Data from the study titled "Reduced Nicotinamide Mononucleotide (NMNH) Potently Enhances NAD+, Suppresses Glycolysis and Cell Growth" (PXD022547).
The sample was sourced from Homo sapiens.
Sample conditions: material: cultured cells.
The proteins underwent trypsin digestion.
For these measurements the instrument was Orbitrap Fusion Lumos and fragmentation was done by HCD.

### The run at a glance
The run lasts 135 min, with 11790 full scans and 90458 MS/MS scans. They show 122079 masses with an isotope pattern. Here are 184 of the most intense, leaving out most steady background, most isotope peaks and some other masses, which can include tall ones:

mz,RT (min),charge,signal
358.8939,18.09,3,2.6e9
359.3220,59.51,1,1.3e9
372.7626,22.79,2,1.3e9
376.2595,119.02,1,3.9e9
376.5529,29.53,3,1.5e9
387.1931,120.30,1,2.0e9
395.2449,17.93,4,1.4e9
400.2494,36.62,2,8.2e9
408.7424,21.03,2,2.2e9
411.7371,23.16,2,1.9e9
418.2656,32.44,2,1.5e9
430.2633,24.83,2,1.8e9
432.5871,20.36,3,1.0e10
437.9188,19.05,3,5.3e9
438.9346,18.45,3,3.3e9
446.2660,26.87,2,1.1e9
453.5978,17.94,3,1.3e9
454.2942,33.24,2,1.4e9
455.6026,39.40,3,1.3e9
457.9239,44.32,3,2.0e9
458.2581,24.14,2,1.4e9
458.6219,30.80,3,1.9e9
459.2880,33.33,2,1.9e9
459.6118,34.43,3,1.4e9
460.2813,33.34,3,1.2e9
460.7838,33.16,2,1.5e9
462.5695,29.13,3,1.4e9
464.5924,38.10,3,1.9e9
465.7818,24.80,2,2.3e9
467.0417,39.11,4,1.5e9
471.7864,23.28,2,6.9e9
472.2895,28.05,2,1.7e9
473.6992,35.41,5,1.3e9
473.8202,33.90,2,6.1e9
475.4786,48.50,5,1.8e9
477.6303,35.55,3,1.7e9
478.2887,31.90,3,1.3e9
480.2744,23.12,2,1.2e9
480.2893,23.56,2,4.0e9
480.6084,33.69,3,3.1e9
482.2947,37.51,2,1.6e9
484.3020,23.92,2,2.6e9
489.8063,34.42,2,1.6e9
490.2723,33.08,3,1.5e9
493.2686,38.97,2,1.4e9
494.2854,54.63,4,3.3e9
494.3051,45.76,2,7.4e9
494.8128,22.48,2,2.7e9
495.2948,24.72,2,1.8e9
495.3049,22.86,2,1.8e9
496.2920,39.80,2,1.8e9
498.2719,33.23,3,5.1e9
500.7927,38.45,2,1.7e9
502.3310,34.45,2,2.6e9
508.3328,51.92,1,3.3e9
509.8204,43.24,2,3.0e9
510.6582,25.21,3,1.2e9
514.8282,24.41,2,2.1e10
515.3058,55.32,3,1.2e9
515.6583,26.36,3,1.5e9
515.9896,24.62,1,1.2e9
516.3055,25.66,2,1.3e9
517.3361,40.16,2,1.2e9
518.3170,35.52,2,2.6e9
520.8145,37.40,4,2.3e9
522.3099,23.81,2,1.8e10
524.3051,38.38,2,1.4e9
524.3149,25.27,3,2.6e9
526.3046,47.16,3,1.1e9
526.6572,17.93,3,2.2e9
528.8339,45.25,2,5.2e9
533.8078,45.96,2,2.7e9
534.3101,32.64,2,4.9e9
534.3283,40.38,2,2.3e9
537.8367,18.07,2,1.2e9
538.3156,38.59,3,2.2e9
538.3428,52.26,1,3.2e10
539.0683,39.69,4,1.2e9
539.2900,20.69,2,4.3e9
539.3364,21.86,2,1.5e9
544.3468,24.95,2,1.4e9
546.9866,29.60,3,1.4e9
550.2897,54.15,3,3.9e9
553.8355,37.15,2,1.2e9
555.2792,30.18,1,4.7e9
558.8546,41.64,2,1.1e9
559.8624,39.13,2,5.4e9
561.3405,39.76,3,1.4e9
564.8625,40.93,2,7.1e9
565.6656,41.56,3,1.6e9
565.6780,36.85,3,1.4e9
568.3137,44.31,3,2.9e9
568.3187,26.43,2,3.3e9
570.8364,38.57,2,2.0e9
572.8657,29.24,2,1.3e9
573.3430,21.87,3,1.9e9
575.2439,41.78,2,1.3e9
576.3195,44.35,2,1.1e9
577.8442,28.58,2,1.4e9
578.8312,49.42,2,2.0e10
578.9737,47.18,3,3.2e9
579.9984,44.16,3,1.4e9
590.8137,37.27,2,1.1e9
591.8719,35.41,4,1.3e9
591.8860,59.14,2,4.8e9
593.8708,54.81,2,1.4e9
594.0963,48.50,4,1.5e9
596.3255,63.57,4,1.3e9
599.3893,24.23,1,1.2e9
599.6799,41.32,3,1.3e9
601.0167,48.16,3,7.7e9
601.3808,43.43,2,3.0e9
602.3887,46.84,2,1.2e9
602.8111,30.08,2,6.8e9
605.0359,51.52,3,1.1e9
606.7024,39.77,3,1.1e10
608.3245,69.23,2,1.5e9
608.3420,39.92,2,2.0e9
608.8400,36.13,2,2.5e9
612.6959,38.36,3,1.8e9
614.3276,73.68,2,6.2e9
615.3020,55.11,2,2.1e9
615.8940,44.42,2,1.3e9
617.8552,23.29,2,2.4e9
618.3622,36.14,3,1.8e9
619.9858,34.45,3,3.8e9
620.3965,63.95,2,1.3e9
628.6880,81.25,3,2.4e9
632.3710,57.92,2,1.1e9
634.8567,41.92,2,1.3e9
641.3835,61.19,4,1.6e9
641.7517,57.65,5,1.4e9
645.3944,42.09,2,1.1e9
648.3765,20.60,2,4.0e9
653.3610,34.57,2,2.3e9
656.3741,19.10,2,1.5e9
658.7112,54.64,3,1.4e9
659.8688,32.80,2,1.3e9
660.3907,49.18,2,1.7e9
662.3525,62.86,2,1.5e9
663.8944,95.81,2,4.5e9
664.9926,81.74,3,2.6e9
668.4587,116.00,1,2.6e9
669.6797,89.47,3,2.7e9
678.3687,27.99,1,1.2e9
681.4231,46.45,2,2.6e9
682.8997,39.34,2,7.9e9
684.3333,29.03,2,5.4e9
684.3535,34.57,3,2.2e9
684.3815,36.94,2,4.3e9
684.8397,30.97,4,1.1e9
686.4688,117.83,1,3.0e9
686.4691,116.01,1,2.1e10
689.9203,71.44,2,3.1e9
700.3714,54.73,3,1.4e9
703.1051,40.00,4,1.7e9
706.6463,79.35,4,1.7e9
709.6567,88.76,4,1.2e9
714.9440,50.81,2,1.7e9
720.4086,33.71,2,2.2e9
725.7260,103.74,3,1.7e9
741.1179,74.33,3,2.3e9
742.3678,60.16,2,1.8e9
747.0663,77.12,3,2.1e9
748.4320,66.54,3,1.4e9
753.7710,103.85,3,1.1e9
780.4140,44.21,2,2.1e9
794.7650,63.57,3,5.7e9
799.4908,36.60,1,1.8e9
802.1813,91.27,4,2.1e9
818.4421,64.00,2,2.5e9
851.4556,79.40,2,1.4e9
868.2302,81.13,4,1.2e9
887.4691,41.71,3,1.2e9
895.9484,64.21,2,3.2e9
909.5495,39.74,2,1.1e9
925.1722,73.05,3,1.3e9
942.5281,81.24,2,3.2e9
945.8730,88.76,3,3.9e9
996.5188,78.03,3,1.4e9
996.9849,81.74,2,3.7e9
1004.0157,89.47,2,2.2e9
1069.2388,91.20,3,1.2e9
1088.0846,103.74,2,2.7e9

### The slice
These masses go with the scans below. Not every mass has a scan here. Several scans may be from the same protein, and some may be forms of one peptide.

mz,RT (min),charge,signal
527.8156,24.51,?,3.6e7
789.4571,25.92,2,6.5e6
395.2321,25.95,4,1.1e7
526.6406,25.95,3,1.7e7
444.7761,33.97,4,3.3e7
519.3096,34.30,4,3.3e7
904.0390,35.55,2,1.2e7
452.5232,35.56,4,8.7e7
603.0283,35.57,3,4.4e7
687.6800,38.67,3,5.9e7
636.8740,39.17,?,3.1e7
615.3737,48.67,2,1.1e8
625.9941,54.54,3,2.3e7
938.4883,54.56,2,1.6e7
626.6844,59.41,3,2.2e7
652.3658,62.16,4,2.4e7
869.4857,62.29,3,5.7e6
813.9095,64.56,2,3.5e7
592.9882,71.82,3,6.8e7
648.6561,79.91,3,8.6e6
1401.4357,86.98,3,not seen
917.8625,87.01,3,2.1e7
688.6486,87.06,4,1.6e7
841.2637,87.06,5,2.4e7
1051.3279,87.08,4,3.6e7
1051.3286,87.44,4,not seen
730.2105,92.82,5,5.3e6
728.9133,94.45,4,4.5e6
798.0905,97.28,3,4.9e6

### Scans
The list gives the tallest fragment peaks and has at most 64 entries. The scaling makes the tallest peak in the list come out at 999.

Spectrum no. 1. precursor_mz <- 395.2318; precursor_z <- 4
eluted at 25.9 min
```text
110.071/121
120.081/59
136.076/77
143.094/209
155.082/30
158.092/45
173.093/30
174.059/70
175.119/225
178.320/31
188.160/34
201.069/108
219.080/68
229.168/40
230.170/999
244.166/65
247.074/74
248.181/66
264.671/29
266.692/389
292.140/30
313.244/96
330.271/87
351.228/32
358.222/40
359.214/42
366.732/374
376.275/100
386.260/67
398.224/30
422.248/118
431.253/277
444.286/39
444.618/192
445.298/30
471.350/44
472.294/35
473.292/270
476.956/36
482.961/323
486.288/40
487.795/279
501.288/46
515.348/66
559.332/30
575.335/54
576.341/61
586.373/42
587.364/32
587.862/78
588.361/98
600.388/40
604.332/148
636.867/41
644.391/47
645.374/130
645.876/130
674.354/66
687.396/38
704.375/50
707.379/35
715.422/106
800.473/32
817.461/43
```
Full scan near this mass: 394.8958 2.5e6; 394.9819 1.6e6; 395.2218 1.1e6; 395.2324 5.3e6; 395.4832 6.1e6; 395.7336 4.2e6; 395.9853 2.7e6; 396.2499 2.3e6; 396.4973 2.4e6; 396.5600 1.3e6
Hits:
1. MDK[TMT6plex]LEAEK[TMT6plex]R: 0.99
Source protein: Coiled-coil domain-containing protein 6 (CCDC6, Q16204)
Peak identities:
ion	m/z
y1-NH3	158.092
y1	175.119
a2	219.080
cleaved tag	230.170
b2	247.074
y2²⁺	266.692
y4-NH3²⁺	358.222
b4²⁺	359.214
y4²⁺	366.732
y5-H2O²⁺	422.248
y5²⁺	431.253
y7³⁺	444.618
DK[TMT6plex]-CO internal	445.298
K[TMT6plex]L internal	471.350
DK[TMT6plex] internal	473.292
y8³⁺	482.961
y6²⁺	487.795
y2-NH3	515.348
a3	576.341
DK[TMT6plex]L internal	586.373
K[TMT6plex]LE internal	600.388
b3	604.332
y3-NH3	644.391
DK[TMT6plex]LE internal	715.422

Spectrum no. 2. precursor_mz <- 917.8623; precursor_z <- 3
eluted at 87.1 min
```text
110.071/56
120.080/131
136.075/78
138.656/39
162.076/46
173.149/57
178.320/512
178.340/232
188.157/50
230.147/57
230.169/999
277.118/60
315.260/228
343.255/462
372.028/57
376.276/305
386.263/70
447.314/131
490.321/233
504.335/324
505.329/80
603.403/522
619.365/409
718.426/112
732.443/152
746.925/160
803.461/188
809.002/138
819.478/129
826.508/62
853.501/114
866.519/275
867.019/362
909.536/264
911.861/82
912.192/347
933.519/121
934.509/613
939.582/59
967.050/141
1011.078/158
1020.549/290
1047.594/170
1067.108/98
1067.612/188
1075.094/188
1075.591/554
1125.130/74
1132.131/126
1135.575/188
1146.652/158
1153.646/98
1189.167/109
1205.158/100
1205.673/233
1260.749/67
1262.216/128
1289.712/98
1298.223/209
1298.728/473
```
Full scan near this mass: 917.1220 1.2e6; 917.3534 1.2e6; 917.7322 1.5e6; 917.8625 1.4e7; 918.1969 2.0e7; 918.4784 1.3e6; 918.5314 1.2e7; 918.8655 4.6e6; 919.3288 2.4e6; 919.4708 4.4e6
Hits:
1. [TMT6plex]-LFEISDIVIK[TMT6plex]DSNTDVGAK[TMT6plex]: 0.99
Source protein: Phenylalanine--tRNA ligase beta subunit (FARSB, Q9NSD9)
Peak identities:
ion	m/z
F immonium	120.080
cleaved tag	230.169
FE internal	277.118
a1	315.260
b1	343.255
y1	376.276
y2	447.314
b2	490.321
y3	504.335
y4	603.403
b3	619.365
y5	718.426
b4	732.443
y10²⁺	746.925
y11²⁺	803.461
b10²⁺	809.002
b5	819.478
b11²⁺	866.519
b11²⁺ iso1	867.019
y13²⁺	909.536
precursor-H2O³⁺	911.861
precursor-NH3³⁺	912.192
y7	933.519
b6	934.509
b13²⁺	967.050
y8	1020.549
b7	1047.594
y16²⁺	1067.108
y16²⁺ iso1	1067.612
b15²⁺	1075.094
y9	1135.575
b8	1146.652
y18²⁺	1205.158

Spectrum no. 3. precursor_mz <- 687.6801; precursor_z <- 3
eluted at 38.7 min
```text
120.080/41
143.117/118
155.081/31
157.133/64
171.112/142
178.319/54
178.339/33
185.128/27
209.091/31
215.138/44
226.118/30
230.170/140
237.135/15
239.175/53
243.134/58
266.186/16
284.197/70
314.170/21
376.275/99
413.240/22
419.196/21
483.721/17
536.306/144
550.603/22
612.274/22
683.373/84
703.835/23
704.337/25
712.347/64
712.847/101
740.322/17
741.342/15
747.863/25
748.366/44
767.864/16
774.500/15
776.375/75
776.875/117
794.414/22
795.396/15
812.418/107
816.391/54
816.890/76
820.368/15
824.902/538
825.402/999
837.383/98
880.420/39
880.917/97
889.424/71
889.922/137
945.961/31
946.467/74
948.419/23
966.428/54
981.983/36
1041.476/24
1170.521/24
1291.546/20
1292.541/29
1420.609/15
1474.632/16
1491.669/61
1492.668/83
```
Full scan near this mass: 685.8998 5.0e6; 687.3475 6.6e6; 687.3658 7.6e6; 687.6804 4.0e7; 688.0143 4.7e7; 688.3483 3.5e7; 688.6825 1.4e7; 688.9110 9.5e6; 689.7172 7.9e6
Hits:
1. VAIEPGAPRENDEFC[Carbamidomethyl]K[TMT6plex]: 0.99
Source protein: Sorbitol dehydrogenase (SORD, Q00796)
Peak identities:
ion	m/z
F immonium	120.080
a2	143.117
PG internal	155.081
AI-CO internal	157.133
b2	171.112
AI internal	185.128
IE-CO internal	215.138
PGA internal	226.118
cleaved tag	230.170
IE internal	243.134
b3-H2O	266.186
b3	284.197
AIE internal	314.170
y1	376.275
b4	413.240
y2	536.306
PREND internal	612.274
y3	683.373
y9-NH3²⁺	703.835
y9-NH3²⁺ iso1	704.337
y9²⁺	712.347
y9²⁺ iso1	712.847
y10²⁺	747.863
y10²⁺ iso1	748.366
y11-NH3²⁺	767.864
y11²⁺	776.375
y11²⁺ iso1	776.875
y4-NH3	795.396
y4	812.418
y12-NH3²⁺	816.391
y12-NH3²⁺ iso1	816.890
y12²⁺	824.902
y12²⁺ iso1	825.402
y13-H2O²⁺	880.420
y13²⁺	889.424
y13²⁺ iso1	889.922
y14²⁺	945.961
y7	1170.521

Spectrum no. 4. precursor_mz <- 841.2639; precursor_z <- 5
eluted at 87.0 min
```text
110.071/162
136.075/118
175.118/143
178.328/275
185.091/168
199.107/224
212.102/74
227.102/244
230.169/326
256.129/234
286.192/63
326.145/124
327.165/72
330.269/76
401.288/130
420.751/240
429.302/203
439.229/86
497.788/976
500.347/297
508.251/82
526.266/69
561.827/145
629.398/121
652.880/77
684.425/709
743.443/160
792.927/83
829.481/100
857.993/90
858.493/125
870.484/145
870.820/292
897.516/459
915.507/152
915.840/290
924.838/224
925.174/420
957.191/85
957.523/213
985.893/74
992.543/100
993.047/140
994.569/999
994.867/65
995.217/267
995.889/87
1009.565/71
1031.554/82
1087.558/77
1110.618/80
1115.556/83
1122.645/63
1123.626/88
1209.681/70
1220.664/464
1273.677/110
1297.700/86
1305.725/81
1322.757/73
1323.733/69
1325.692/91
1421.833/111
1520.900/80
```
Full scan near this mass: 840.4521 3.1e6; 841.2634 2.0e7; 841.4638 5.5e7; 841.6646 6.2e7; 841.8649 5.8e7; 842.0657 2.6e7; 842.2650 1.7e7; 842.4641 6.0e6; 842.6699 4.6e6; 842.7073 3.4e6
Hits:
1. [Acetyl]-AAAAK[TMT6plex]PNNLSLVVHGPGDLRLENYPIPEPGPNEVLLR: 0.99
Source protein: Sorbitol dehydrogenase (SORD, Q00796)
Peak identities:
ion	m/z
H immonium	110.071
Y immonium	136.075
y1	175.118
b2	185.091
PE-CO internal	199.107
PN internal	212.102
PE internal	227.102
cleaved tag	230.169
b3	256.129
PNN internal	326.145
b4	327.165
y3	401.288
y7²⁺	420.751
AK[TMT6plex] internal	429.302
PNNL internal	439.229
y9²⁺	497.788
PNNLS internal	526.266
b9²⁺	561.827
y5	629.398
b11-H2O²⁺	652.880
b5	684.425
y6	743.443
b14²⁺	829.481
b15²⁺	857.993
b15²⁺ iso1	858.493
b23³⁺	870.484
b23³⁺ iso1	870.820
y8	897.516
b24³⁺	924.838
b24³⁺ iso1	925.174
b25³⁺	957.191
b25³⁺ iso1	957.523
b18²⁺	992.543
b18²⁺ iso1	993.047
y9	994.569
b8	1009.565
b9	1122.645
b10	1209.681
y11	1220.664
b11	1322.757
b12	1421.833
b13	1520.900

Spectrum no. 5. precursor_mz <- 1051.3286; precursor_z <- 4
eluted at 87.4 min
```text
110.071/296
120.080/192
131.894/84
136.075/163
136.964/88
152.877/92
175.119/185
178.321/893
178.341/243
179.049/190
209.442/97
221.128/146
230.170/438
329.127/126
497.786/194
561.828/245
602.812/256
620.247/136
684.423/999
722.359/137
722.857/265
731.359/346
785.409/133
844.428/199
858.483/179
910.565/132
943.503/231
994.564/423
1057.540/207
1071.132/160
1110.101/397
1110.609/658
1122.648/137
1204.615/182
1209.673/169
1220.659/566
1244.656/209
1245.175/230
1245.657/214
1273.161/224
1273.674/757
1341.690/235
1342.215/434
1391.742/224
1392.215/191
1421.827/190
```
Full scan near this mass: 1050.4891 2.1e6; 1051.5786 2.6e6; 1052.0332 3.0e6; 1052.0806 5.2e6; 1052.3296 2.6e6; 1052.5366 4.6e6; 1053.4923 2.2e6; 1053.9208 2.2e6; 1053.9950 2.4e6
The same neutral mass as scan 4, at another charge and at about the same time. Recurring here: that scan's b9, b9²⁺, b10, b12, y1, y9, y9²⁺ and y11.
Hits:
1. [Acetyl]-AAAAK[TMT6plex]PNNLSLVVHGPGDLRLENYPIPEPGPNEVLLR: 0.90
Source protein: Sorbitol dehydrogenase (SORD, Q00796)
Peak identities:
ion	m/z
H immonium	110.071
Y immonium	136.075
y1	175.119
cleaved tag	230.170
y9²⁺	497.786
b9²⁺	561.828
b5	684.423
y9	994.564
y19²⁺	1110.101
y19²⁺ iso1	1110.609
b9	1122.648
b10	1209.673
y11	1220.659
y22²⁺	1244.656
y23²⁺	1273.161
y24²⁺	1341.690
b12	1421.827

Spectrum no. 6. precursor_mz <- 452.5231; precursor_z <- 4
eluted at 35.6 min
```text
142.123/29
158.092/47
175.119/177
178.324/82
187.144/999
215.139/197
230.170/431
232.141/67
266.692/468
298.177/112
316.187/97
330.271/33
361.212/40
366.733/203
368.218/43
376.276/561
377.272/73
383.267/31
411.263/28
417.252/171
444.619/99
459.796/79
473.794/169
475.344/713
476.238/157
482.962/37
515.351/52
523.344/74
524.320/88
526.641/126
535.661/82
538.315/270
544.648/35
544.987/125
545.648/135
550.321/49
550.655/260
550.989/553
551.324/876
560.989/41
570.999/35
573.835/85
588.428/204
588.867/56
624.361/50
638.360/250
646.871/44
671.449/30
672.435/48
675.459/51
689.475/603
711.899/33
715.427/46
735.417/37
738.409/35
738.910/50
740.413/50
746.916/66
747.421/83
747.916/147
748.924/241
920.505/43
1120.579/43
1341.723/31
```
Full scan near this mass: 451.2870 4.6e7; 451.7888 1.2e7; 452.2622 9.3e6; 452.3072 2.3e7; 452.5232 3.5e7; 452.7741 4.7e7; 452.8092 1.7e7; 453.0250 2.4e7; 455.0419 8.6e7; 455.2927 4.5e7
Relative to scan 1, this peptide measures about 229.17 Da heavier. Shared peaks include scan 1's y1, y2²⁺, y4²⁺, y7³⁺ and y8³⁺. Shifted by that mass, divided by the ion's charge: scan 1's b2 to 476.238, b4²⁺ to 473.794.
Hits:
1. [TMT6plex]-MDK[TMT6plex]LEAEK[TMT6plex]R: 0.99
Source protein: Coiled-coil domain-containing protein 6 (CCDC6, Q16204)
Peak identities:
ion	m/z
y1-NH3	158.092
y1	175.119
cleaved tag	230.170
y2²⁺	266.692
b1	361.212
y4²⁺	366.733
b3²⁺	417.252
y7³⁺	444.619
b4²⁺	473.794
b2	476.238
y8³⁺	482.962
y2-NH3	515.351
b5²⁺	538.315
b8³⁺	544.987
b6²⁺	573.835
b7²⁺	638.360
y4-NH3	715.427

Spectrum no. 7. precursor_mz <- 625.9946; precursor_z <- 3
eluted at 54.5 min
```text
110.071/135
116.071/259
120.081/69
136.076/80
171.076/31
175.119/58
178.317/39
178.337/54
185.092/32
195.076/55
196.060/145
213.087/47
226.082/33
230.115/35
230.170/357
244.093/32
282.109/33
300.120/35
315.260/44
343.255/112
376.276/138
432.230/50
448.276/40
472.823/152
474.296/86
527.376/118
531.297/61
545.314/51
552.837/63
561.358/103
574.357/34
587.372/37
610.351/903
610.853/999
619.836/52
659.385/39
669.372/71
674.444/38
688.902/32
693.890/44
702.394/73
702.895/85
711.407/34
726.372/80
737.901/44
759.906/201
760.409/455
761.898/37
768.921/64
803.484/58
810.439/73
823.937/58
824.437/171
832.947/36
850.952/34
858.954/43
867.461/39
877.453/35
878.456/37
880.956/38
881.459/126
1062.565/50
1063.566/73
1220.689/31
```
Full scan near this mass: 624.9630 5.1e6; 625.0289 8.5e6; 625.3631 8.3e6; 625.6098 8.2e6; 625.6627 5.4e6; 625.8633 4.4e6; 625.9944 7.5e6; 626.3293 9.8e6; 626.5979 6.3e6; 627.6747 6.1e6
Hits:
1. [TMT6plex]-IMLK[TMT6plex]C[Carbamidomethyl]DPSDQNP: 0.99
Source protein: Sorbitol dehydrogenase (SORD, Q00796)
Peak identities:
ion	m/z
y1	116.071
y2-NH3	213.087
y2	230.115
cleaved tag	230.170
DPS-H2O internal	282.109
DPS internal	300.120
a1	315.260
b1	343.255
b4²⁺	472.823
b2	474.296
b5²⁺	552.837
b6²⁺	610.351
b6²⁺ iso1	610.853
b8²⁺	702.394
b8²⁺ iso1	702.895
b9²⁺	759.906
b10²⁺	823.937
b11²⁺	880.956

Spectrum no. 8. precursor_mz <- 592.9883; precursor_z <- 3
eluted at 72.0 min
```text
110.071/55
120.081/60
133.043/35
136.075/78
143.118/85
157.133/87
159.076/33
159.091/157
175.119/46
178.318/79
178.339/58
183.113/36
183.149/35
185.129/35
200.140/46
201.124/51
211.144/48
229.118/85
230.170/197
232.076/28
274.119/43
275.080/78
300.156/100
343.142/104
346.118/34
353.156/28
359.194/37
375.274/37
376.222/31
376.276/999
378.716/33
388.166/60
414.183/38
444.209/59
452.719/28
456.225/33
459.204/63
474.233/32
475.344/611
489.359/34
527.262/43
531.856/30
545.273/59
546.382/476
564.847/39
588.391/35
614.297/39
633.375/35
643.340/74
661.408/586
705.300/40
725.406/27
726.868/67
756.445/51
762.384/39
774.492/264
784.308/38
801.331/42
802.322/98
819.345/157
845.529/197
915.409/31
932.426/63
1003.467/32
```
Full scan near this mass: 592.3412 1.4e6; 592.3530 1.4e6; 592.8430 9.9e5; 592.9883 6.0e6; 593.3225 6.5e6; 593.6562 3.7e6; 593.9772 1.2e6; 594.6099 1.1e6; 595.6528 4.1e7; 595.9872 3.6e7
Hits: no confident match

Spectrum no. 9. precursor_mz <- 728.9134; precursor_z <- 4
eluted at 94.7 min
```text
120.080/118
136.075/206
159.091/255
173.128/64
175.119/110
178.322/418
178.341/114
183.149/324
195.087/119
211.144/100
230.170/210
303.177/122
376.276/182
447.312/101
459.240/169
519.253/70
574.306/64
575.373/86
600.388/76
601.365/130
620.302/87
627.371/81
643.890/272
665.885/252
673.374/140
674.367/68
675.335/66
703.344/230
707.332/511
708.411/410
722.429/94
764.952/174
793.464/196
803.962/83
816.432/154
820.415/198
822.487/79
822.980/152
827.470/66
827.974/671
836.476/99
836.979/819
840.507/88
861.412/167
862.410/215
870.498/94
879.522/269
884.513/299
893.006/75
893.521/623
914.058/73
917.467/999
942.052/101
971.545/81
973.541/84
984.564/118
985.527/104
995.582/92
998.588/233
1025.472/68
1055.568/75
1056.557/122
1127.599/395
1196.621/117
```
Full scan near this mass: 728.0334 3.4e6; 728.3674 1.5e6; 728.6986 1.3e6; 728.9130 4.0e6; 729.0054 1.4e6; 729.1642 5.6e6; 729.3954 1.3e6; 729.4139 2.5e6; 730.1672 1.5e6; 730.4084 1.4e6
Hits:
1. [TMT6plex]-ETNELLK[TMT6plex]ELGSLPLPLSTSEQR: 0.99
Source protein: Syntaxin-12 (STX12, Q86Y82)
Peak identities:
ion	m/z
y1	175.119
LP-CO internal	183.149
LP internal	211.144
cleaved tag	230.170
y2	303.177
y8²⁺	459.240
y4	519.253
b3	574.306
LK[TMT6plex]E internal	600.388
y5	620.302
b7²⁺	643.890
b4	703.344
y6	707.332
b8²⁺	708.411
b9²⁺	764.952
b10²⁺	793.464
b5	816.432
y7	820.415
b11-H2O²⁺	827.974
b11²⁺	836.979
b12-H2O²⁺	884.513
b12²⁺	893.521
y8	917.467
b13²⁺	942.052
precursor³⁺	971.545
b14²⁺	998.588
y10	1127.599

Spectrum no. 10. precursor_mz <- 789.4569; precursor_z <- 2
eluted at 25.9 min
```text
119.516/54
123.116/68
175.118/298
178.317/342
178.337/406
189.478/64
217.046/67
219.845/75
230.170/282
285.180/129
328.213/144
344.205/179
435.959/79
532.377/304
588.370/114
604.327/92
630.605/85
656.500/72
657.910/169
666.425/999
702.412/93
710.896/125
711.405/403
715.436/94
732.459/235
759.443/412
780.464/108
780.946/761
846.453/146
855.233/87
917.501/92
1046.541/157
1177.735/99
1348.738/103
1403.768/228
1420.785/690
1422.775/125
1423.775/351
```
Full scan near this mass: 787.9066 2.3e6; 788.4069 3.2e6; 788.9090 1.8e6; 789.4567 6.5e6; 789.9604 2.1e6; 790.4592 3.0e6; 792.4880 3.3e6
Hits:
1. MDK[TMT6plex]LEAEK[TMT6plex]R: 0.99
Source protein: Coiled-coil domain-containing protein 6 (CCDC6, Q16204)
Peak identities:
ion	m/z
y1	175.118
cleaved tag	230.170
y2	532.377
b3	604.327
y7-NH3²⁺	657.910
y7²⁺	666.425
b8²⁺	702.412
y4-NH3	715.436
y4	732.459
precursor-H2O²⁺	780.464
precursor-NH3²⁺	780.946
b5	846.453
b6	917.501
b7	1046.541

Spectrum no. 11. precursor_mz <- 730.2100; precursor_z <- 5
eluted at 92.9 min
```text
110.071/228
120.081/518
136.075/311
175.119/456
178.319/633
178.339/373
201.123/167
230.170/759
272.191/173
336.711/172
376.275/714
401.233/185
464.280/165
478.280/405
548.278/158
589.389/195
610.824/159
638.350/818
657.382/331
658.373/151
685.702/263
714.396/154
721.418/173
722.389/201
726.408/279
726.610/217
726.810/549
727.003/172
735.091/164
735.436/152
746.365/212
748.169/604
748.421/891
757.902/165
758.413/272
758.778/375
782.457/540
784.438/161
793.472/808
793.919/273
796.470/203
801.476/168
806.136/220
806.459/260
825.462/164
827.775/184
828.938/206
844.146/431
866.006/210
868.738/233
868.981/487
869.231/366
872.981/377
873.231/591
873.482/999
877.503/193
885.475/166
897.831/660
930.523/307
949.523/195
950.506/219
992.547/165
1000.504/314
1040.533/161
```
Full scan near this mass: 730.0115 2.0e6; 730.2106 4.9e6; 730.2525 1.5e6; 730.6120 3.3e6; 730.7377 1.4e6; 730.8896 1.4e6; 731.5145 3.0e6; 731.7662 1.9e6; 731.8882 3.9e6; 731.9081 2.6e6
Hits:
1. [TMT6plex]-GQLEAARPLLALERELAAAAAAGGVSEEELVRR via the M+1 peak: 0.99
Source protein: Tumor necrosis factor alpha-induced protein 2 (TNFAIP2, Q03169)
Peak identities:
ion	m/z
y1	175.119
cleaved tag	230.170
y4²⁺	272.191
y5²⁺	336.711
y6²⁺	401.233
b7²⁺	478.280
b4	657.382
y20³⁺	685.702
y14²⁺	722.389
precursor-H2O⁵⁺	726.408
precursor-NH3⁵⁺	726.610
precursor-NH3⁵⁺ iso1	726.810
precursor-NH3⁵⁺ iso2	727.003
b19³⁺	735.091
y15²⁺	757.902
b20³⁺	758.778
b21³⁺	782.457
y6-NH3	784.438
b13²⁺	796.470
b22³⁺	806.136
y24³⁺	827.775
y17²⁺	828.938
b24³⁺	844.146
b14-NH3²⁺	866.006
y18²⁺	885.475
y26³⁺	897.831
b15-NH3²⁺	930.523
y8-NH3	1000.504

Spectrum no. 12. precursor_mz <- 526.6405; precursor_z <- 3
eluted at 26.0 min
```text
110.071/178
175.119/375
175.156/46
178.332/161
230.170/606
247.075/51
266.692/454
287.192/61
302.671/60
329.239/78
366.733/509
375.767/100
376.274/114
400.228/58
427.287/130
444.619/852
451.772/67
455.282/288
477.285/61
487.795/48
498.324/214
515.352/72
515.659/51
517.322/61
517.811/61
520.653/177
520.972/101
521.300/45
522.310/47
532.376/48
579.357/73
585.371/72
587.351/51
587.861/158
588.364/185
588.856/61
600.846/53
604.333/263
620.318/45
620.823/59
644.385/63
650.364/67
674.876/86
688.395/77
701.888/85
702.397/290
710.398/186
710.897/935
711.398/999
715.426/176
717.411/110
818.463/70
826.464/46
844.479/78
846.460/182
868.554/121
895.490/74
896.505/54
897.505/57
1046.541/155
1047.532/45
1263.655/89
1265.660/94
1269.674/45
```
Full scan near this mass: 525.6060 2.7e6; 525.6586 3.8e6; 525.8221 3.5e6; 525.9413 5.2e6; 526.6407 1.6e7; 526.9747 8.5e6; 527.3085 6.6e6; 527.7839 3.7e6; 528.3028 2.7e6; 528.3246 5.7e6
The same neutral mass as scan 10, in a different charge state and at about the same time. The peaks in common include that scan's b3, b5, b7, b8²⁺, y1 and y2.
Hits:
1. MDK[TMT6plex]LEAEK[TMT6plex]R: 0.95
Source protein: Coiled-coil domain-containing protein 6 (CCDC6, Q16204)
Peak identities:
ion	m/z
y1	175.119
cleaved tag	230.170
b2	247.075
y2²⁺	266.692
b3²⁺	302.671
y4²⁺	366.733
y7³⁺	444.619
y6²⁺	487.795
y2-NH3	515.352
precursor-NH3³⁺	520.972
y2	532.376
b3	604.333
y3-NH3	644.385
b8²⁺	702.397
y4-NH3	715.426
b4	717.411
a5	818.463
y5-NH3	844.479
b5	846.460
b7	1046.541

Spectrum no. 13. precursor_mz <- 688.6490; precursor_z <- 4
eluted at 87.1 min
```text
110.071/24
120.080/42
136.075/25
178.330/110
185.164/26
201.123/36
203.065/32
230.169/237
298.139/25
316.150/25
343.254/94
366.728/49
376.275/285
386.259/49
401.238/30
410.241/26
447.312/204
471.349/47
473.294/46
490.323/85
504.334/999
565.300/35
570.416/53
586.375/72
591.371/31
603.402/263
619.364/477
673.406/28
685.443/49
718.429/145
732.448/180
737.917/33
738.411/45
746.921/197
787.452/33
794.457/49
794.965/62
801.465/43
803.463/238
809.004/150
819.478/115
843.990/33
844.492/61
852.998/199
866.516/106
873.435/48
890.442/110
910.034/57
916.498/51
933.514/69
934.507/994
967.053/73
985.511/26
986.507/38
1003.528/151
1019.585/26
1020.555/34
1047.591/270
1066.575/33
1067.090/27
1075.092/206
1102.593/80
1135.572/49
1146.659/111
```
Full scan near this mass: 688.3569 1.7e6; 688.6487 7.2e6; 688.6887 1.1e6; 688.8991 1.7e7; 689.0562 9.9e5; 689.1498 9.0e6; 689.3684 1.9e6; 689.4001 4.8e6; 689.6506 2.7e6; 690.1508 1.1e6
The same neutral mass as scan 2, at another charge and at about the same time. Shared peaks include that scan's y3, y4, y5, y7, y8, y9, y10²⁺ and y11²⁺.
Hits:
1. [TMT6plex]-LFEISDIVIK[TMT6plex]DSNTDVGAK[TMT6plex]: 0.99
Source protein: Phenylalanine--tRNA ligase beta subunit (FARSB, Q9NSD9)
Peak identities:
ion	m/z
F immonium	120.080
IS internal	201.123
SD internal	203.065
cleaved tag	230.169
ISD-H2O internal	298.139
ISD internal	316.150
b1	343.254
y1	376.275
y6-H2O²⁺	401.238
y6²⁺	410.241
y2	447.312
IK[TMT6plex] internal	471.349
K[TMT6plex]D internal	473.294
b2	490.323
y3	504.334
VIK[TMT6plex] internal	570.416
y4-NH3	586.375
a3	591.371
y4	603.402
b3	619.364
IK[TMT6plex]DS internal	673.406
VIK[TMT6plex]D internal	685.443
y5	718.429
b4	732.448
y10-H2O²⁺	737.917
y10-NH3²⁺	738.411
y10²⁺	746.921
y11-H2O²⁺	794.457
y11-H2O²⁺ iso1	794.965
b5-H2O	801.465
y11²⁺	803.463
b10²⁺	809.004
b5	819.478
y12-H2O²⁺	843.990
y12-NH3²⁺	844.492
y12²⁺	852.998
b11²⁺	866.516
b12²⁺	910.034
b6-H2O	916.498
y7	933.514
b6	934.507
b13²⁺	967.053
y8-NH3	1003.528
y8	1020.555
b7	1047.591
b15-NH3²⁺	1066.575
b15²⁺	1075.092
y9	1135.572
b8	1146.659

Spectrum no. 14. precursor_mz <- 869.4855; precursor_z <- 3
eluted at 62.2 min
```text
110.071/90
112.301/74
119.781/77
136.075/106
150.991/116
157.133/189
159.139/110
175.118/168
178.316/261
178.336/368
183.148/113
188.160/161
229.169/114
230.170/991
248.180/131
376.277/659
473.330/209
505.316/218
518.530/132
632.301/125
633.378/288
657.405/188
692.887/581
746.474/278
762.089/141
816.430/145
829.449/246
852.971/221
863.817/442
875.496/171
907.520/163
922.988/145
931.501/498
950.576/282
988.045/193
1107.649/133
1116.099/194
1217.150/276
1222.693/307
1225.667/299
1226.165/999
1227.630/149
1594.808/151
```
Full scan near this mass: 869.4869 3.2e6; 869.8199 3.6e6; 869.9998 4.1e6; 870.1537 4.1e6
Hits:
1. [TMT6plex]-FTK[TMT6plex]DRYDSFIELQEK[TMT6plex]: 0.99
Source protein: Phenylalanine--tRNA ligase beta subunit (FARSB, Q9NSD9)
Peak identities:
ion	m/z
Y immonium	136.075
cleaved tag	230.170
y1	376.277
y2	505.316
y3	633.378
b7²⁺	692.887
y4	746.474
precursor-NH3³⁺	863.817
y5	875.496
b4	950.576
b14²⁺	1116.099
y8	1222.693

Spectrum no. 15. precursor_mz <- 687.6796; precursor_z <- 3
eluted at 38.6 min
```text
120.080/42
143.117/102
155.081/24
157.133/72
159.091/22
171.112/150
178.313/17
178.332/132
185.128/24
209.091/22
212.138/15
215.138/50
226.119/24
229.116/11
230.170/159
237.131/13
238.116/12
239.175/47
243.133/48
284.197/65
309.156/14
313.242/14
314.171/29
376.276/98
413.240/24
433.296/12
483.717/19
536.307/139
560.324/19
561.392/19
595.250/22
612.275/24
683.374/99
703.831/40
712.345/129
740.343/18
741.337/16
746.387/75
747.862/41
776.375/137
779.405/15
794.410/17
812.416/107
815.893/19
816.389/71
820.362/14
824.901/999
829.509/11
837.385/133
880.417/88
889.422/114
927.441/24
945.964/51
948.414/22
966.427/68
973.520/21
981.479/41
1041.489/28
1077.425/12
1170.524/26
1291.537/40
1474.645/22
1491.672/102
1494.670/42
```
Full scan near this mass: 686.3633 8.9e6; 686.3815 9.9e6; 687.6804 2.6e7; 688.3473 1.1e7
The same precursor as scan 3 and at about the same time. The peaks in common include that scan's y4, y7, y9²⁺, y10²⁺, y11²⁺, y12²⁺, y13²⁺ and y14²⁺.
Hits:
1. VAIEPGAPRENDEFC[Carbamidomethyl]K[TMT6plex]: 0.99
Source protein: Sorbitol dehydrogenase (SORD, Q00796)
Peak identities:
ion	m/z
F immonium	120.080
a2	143.117
PG internal	155.081
AI-CO internal	157.133
b2	171.112
AI internal	185.128
IE-CO internal	215.138
PGA internal	226.119
cleaved tag	230.170
IE internal	243.133
b3	284.197
AIE internal	314.171
y1	376.276
b4	413.240
y2	536.307
PREND internal	612.275
y3	683.374
y9-NH3²⁺	703.831
y9²⁺	712.345
y10²⁺	747.862
y11²⁺	776.375
y4-H2O	794.410
y4	812.416
y12-H2O²⁺	815.893
y12-NH3²⁺	816.389
y12²⁺	824.901
y13-H2O²⁺	880.417
y13²⁺	889.422
y5	927.441
y14²⁺	945.964
y15²⁺	981.479
y6	1041.489
y7	1170.524

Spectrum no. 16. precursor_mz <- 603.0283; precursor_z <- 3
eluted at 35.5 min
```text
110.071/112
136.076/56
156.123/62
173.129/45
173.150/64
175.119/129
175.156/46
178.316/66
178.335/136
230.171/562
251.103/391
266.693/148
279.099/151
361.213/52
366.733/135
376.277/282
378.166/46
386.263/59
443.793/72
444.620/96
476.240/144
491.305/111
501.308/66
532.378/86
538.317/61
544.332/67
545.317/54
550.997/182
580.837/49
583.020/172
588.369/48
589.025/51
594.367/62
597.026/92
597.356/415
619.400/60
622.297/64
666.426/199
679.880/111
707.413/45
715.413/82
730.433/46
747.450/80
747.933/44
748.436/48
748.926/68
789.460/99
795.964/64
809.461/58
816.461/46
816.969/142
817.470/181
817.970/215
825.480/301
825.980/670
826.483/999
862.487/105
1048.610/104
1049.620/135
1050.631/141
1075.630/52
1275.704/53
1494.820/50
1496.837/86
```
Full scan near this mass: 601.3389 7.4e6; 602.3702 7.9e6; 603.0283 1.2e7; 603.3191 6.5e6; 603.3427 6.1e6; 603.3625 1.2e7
Same neutral mass as scan 6, in a different charge state and at about the same time. The peaks in common include scan 6's b1, b2, b5²⁺, y1, y2²⁺, y4²⁺ and y7³⁺.
Hits:
1. [TMT6plex]-MDK[TMT6plex]LEAEK[TMT6plex]R: 0.99
Source protein: Coiled-coil domain-containing protein 6 (CCDC6, Q16204)
Peak identities:
ion	m/z
y1	175.119
cleaved tag	230.171
y2²⁺	266.693
b1	361.213
y4²⁺	366.733
y7³⁺	444.620
b2	476.240
y2	532.378
b5²⁺	538.317
precursor-H2O³⁺	597.026
precursor-NH3³⁺	597.356
y7²⁺	666.426
b5	1075.630
b7	1275.704

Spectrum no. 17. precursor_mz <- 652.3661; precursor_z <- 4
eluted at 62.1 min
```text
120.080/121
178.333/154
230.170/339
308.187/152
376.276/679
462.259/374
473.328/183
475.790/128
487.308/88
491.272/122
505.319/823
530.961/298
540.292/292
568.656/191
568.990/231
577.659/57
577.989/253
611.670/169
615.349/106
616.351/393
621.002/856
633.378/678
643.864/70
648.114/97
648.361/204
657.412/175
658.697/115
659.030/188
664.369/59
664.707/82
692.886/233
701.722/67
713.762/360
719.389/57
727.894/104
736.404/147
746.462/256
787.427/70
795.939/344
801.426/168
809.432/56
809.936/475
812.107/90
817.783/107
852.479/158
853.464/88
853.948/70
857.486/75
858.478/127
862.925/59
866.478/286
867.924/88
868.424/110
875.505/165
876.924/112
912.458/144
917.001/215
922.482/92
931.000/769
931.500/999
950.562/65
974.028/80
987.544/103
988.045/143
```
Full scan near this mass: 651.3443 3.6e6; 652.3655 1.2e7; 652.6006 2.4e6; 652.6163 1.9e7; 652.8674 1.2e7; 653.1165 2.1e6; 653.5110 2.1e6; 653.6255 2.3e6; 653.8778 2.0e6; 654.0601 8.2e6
The same neutral mass as scan 14, in a different charge state and at about the same time. Shared peaks include that scan's b7²⁺, y1, y2, y3, y4 and y5.
Hits:
1. [TMT6plex]-FTK[TMT6plex]DRYDSFIELQEK[TMT6plex]: 0.99
Source protein: Phenylalanine--tRNA ligase beta subunit (FARSB, Q9NSD9)
Peak identities:
ion	m/z
F immonium	120.080
cleaved tag	230.170
y3-H2O²⁺	308.187
y1	376.276
b7³⁺	462.259
b4²⁺	475.790
y2-H2O	487.308
b8³⁺	491.272
y2	505.319
b9³⁺	540.292
b10³⁺	577.989
y3-NH3	616.351
b11³⁺	621.002
y3	633.378
precursor-NH3⁴⁺	648.114
precursor-NH3⁴⁺ iso1	648.361
b12³⁺	658.697
b12³⁺ iso1	659.030
b7²⁺	692.886
b8-NH3²⁺	727.894
b8²⁺	736.404
y4	746.462
b9-NH3²⁺	801.426
b9²⁺	809.936
y5-H2O	857.486
y5-NH3	858.478
b10²⁺	866.478
y5	875.505
b11-NH3²⁺	922.482
b11²⁺	931.000
b11²⁺ iso1	931.500
b12²⁺	987.544
b12²⁺ iso1	988.045

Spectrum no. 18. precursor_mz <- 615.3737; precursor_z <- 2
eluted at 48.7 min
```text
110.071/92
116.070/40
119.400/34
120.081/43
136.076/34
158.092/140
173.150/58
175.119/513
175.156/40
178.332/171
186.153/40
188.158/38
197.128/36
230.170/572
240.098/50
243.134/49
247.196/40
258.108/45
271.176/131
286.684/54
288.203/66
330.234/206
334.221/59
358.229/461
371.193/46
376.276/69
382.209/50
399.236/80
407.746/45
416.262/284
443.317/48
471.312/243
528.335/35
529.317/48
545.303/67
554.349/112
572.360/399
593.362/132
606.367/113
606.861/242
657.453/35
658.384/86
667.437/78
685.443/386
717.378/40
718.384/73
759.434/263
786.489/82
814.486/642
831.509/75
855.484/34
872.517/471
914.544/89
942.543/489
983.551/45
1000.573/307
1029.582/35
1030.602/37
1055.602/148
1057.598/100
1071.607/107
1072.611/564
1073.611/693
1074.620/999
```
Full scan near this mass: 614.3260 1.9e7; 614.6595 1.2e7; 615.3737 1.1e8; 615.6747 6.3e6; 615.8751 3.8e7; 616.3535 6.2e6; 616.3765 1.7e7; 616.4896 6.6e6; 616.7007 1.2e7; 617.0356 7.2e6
Hits:
1. [TMT6plex]-QLTLEQLR: 0.99
Source protein: Coiled-coil domain-containing protein 6 (CCDC6, Q16204)
Peak identities:
ion	m/z
y1-NH3	158.092
y1	175.119
cleaved tag	230.170
EQ-H2O internal	240.098
LE internal	243.134
EQ internal	258.108
y2-NH3	271.176
y2	288.203
a1	330.234
b1	358.229
LEQ internal	371.193
y3-NH3	399.236
y3	416.262
a2	443.317
b2	471.312
y4	545.303
b3-H2O	554.349
b3	572.360
precursor-H2O²⁺	606.367
precursor-NH3²⁺	606.861
a4	657.453
y5	658.384
b4-H2O	667.437
b4	685.443
y6	759.434
a5	786.489
b5	814.486
y7-NH3	855.484
y7	872.517
a6	914.544
b6	942.543

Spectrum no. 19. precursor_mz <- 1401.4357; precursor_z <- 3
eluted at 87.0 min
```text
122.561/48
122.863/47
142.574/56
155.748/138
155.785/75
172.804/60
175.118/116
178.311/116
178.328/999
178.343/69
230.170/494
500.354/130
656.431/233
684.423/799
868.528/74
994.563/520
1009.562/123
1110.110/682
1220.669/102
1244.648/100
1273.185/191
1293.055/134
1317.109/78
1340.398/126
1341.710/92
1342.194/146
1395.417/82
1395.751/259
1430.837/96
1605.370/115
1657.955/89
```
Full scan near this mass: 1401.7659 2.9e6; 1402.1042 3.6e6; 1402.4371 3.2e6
The same neutral mass as scan 5, at another charge and at about the same time. The peaks in common include scan 5's b5, y1, y9, y11, y19²⁺ and y24²⁺.
Hits:
1. [Acetyl]-AAAAK[TMT6plex]PNNLSLVVHGPGDLRLENYPIPEPGPNEVLLR: 0.90
Source protein: Sorbitol dehydrogenase (SORD, Q00796)
Peak identities:
ion	m/z
y1	175.118
cleaved tag	230.170
y4	500.354
a5	656.431
b5	684.423
y9	994.563
b8	1009.562
y19²⁺	1110.110
y11	1220.669
y24²⁺	1341.710
precursor-H2O³⁺	1395.417
precursor-NH3³⁺	1395.751
b14	1657.955

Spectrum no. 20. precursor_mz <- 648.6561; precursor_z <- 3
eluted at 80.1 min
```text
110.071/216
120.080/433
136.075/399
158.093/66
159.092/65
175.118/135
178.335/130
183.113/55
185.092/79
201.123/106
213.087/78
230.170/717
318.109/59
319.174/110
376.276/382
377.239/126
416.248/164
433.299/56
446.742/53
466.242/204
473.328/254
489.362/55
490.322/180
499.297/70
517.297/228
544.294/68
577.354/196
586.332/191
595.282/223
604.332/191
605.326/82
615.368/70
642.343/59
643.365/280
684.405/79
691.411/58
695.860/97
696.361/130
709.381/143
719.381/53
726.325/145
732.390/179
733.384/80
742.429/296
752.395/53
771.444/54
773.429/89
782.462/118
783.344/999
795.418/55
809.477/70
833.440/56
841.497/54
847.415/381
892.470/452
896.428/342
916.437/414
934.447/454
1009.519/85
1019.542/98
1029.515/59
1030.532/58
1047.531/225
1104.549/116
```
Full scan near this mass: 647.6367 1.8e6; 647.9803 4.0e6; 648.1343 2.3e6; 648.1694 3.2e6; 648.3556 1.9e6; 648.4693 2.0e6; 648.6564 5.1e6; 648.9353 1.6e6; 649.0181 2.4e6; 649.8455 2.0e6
Hits: none found
Seems to contain ions of: [TMT6plex]-WTSQDSLLGMEFSGR [z=3] - y1 175.118, y3 319.174, y4 466.242, b2 517.297, y5 595.282, b3 604.332, y6 726.325, b4 732.390, y7 783.344, b5 847.415, y8 896.428, b6 934.447, y9 1009.519, b7 1047.531

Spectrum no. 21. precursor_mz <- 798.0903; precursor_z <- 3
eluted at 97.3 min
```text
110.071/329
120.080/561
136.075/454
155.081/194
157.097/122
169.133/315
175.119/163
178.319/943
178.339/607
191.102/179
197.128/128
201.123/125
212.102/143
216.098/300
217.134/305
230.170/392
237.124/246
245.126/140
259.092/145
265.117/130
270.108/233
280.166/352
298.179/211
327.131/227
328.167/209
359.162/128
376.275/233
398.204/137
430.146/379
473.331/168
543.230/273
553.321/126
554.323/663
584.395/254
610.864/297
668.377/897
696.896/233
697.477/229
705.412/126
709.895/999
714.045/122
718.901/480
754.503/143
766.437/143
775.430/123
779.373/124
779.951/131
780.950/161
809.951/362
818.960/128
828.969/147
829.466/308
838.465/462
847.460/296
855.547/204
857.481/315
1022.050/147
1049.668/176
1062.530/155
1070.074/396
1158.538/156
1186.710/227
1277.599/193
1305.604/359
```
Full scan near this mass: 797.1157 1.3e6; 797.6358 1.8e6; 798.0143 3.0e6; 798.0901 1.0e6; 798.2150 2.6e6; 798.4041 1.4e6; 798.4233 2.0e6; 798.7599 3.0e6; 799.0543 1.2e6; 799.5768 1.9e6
Hits:
1. [TMT6plex]-ALVAIGTHDLDTLSGPFTYTA: 0.99
Source protein: Phenylalanine--tRNA ligase beta subunit (FARSB, Q9NSD9)
Peak identities:
ion	m/z
H immonium	110.071
F immonium	120.080
Y immonium	136.075
GP internal	155.081
y2	191.102
LS internal	201.123
PF-CO internal	217.134
cleaved tag	230.170
TY-CO internal	237.124
PF internal	245.126
TY internal	265.117
b9²⁺	554.323
b4	584.395
b10²⁺	610.864
b11²⁺	668.377
b5	697.477
b12-H2O²⁺	709.895
b12²⁺	718.901
b6	754.503
b13-H2O²⁺	766.437
b13²⁺	775.430
b14-H2O²⁺	809.951
b14²⁺	818.960
b15-H2O²⁺	838.465
b15²⁺	847.460
b7	855.547

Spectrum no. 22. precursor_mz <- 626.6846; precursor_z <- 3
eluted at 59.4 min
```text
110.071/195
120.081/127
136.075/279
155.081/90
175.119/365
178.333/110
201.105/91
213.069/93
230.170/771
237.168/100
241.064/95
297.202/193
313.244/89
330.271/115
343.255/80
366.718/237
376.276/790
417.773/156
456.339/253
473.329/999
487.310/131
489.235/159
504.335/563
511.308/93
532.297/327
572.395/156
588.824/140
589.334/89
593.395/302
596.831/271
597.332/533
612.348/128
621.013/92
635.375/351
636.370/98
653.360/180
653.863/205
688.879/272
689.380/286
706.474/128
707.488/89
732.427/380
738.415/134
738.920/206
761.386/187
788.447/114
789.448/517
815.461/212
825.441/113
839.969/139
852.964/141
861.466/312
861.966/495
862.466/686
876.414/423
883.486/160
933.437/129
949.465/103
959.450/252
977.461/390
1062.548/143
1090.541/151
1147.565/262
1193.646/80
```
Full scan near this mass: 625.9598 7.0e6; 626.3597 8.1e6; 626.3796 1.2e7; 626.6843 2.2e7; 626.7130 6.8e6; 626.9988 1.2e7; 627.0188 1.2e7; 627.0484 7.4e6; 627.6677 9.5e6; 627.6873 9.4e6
Hits:
1. [TMT6plex]-TMK[TMT6plex]EDLEAVVER: 0.90
Source protein: Tumor necrosis factor alpha-induced protein 2 (TNFAIP2, Q03169)
Peak identities:
ion	m/z
y1	175.119
cleaved tag	230.170
b5²⁺	532.297
precursor-NH3³⁺	621.013
b7²⁺	653.360
b7²⁺ iso1	653.863
b8²⁺	688.879
b8²⁺ iso1	689.380
b9²⁺	738.415
b9²⁺ iso1	738.920
y7	815.461

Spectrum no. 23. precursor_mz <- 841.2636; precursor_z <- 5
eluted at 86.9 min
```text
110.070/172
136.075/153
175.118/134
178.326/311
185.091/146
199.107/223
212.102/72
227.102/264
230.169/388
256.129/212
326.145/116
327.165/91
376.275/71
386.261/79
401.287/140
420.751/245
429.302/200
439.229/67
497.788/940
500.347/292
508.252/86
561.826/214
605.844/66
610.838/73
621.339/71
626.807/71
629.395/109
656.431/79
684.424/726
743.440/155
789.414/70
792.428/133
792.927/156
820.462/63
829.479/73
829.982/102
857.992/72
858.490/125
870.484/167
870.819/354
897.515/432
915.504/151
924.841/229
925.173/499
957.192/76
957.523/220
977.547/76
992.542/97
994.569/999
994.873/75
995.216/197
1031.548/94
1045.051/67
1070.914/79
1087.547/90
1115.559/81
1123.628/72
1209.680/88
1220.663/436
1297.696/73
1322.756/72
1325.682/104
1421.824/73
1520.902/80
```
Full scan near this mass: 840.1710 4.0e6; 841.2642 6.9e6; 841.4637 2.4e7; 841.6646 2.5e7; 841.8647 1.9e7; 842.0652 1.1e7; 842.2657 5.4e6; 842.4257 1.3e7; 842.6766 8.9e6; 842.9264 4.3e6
The same precursor as scan 4 and at about the same time. The peaks in common include scan 4's y3, y5, y6, y7²⁺, y8, y9, y9²⁺ and y11.
Hits:
1. [Acetyl]-AAAAK[TMT6plex]PNNLSLVVHGPGDLRLENYPIPEPGPNEVLLR: 0.99
Source protein: Sorbitol dehydrogenase (SORD, Q00796)
Peak identities:
ion	m/z
H immonium	110.070
Y immonium	136.075
y1	175.118
b2	185.091
PE-CO internal	199.107
PN internal	212.102
PE internal	227.102
cleaved tag	230.169
b3	256.129
PNN internal	326.145
b4	327.165
y3	401.287
y7²⁺	420.751
AK[TMT6plex] internal	429.302
PNNL internal	439.229
y9²⁺	497.788
b9²⁺	561.826
y11²⁺	610.838
y5	629.395
a5	656.431
b5	684.424
y6	743.440
b14²⁺	829.479
b14²⁺ iso1	829.982
b15²⁺	857.992
b15²⁺ iso1	858.490
b23³⁺	870.484
b23³⁺ iso1	870.819
y8	897.515
b24³⁺	924.841
b24³⁺ iso1	925.173
b25³⁺	957.192
b25³⁺ iso1	957.523
y9-NH3	977.547
b18²⁺	992.542
y9	994.569
b26³⁺	994.873
y18-NH3²⁺	1045.051
b10	1209.680
y11	1220.663
b11	1322.756
b12	1421.824
b13	1520.902

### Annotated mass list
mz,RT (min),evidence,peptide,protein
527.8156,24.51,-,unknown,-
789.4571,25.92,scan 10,MDK[TMT6plex]LEAEK[TMT6plex]R,CCDC6
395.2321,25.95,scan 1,MDK[TMT6plex]LEAEK[TMT6plex]R,CCDC6
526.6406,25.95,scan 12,MDK[TMT6plex]LEAEK[TMT6plex]R,CCDC6
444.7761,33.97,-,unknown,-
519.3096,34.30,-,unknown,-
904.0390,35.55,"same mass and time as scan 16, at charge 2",[TMT6plex]-MDK[TMT6plex]LEAEK[TMT6plex]R,CCDC6
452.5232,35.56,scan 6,[TMT6plex]-MDK[TMT6plex]LEAEK[TMT6plex]R,CCDC6
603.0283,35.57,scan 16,[TMT6plex]-MDK[TMT6plex]LEAEK[TMT6plex]R,CCDC6
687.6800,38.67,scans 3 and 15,VAIEPGAPRENDEFC[Carbamidomethyl]K[TMT6plex],SORD
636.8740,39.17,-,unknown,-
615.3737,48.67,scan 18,[TMT6plex]-QLTLEQLR,CCDC6
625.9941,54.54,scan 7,[TMT6plex]-IMLK[TMT6plex]C[Carbamidomethyl]DPSDQNP,SORD
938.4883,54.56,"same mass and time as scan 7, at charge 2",[TMT6plex]-IMLK[TMT6plex]C[Carbamidomethyl]DPSDQNP,SORD
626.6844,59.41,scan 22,[TMT6plex]-TMK[TMT6plex]EDLEAVVER,TNFAIP2
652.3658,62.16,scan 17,[TMT6plex]-FTK[TMT6plex]DRYDSFIELQEK[TMT6plex],FARSB
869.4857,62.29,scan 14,[TMT6plex]-FTK[TMT6plex]DRYDSFIELQEK[TMT6plex],FARSB
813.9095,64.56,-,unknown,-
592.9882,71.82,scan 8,unknown,-
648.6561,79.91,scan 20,unknown,-
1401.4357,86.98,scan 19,[Acetyl]-AAAAK[TMT6plex]PNNLSLVVHGPGDLRLENYPIPEPGPNEVLLR,SORD
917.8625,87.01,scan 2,[TMT6plex]-LFEISDIVIK[TMT6plex]DSNTDVGAK[TMT6plex],FARSB
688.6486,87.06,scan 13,[TMT6plex]-LFEISDIVIK[TMT6plex]DSNTDVGAK[TMT6plex],FARSB
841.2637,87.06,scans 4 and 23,[Acetyl]-AAAAK[TMT6plex]PNNLSLVVHGPGDLRLENYPIPEPGPNEVLLR,SORD
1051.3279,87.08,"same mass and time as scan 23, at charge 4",[Acetyl]-AAAAK[TMT6plex]PNNLSLVVHGPGDLRLENYPIPEPGPNEVLLR,SORD
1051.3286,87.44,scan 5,[Acetyl]-AAAAK[TMT6plex]PNNLSLVVHGPGDLRLENYPIPEPGPNEVLLR,SORD
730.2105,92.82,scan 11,[TMT6plex]-GQLEAARPLLALERELAAAAAAGGVSEEELVRR via the M+1 peak,TNFAIP2
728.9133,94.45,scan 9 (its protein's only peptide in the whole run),[TMT6plex]-ETNELLK[TMT6plex]ELGSLPLPLSTSEQR,STX12 (rests on one peptide)
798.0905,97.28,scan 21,[TMT6plex]-ALVAIGTHDLDTLSGPFTYTA,FARSB

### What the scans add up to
- Scans 1, 6, 10, 12, 16 and 18: 2 peptides of Coiled-coil domain-containing protein 6 (CCDC6, Q16204). These scans cover residues 189-196 and 221-229 of its 474 residues.
- Scans 2, 13, 14, 17 and 21: 3 peptides of Phenylalanine--tRNA ligase beta subunit (FARSB, Q9NSD9). These scans cover residues 131-145, 155-175 and 474-492 of its 589 residues.
- Scans 3, 4, 5, 7, 15, 19 and 23: 3 peptides of Sorbitol dehydrogenase (SORD, Q00796). These scans cover residues 2-38, 92-107 and 346-357 of its 357 residues.
- Scans 11 and 22: 2 peptides of Tumor necrosis factor alpha-induced protein 2 (TNFAIP2, Q03169). These scans cover residues 89-121 and 223-234 of its 654 residues.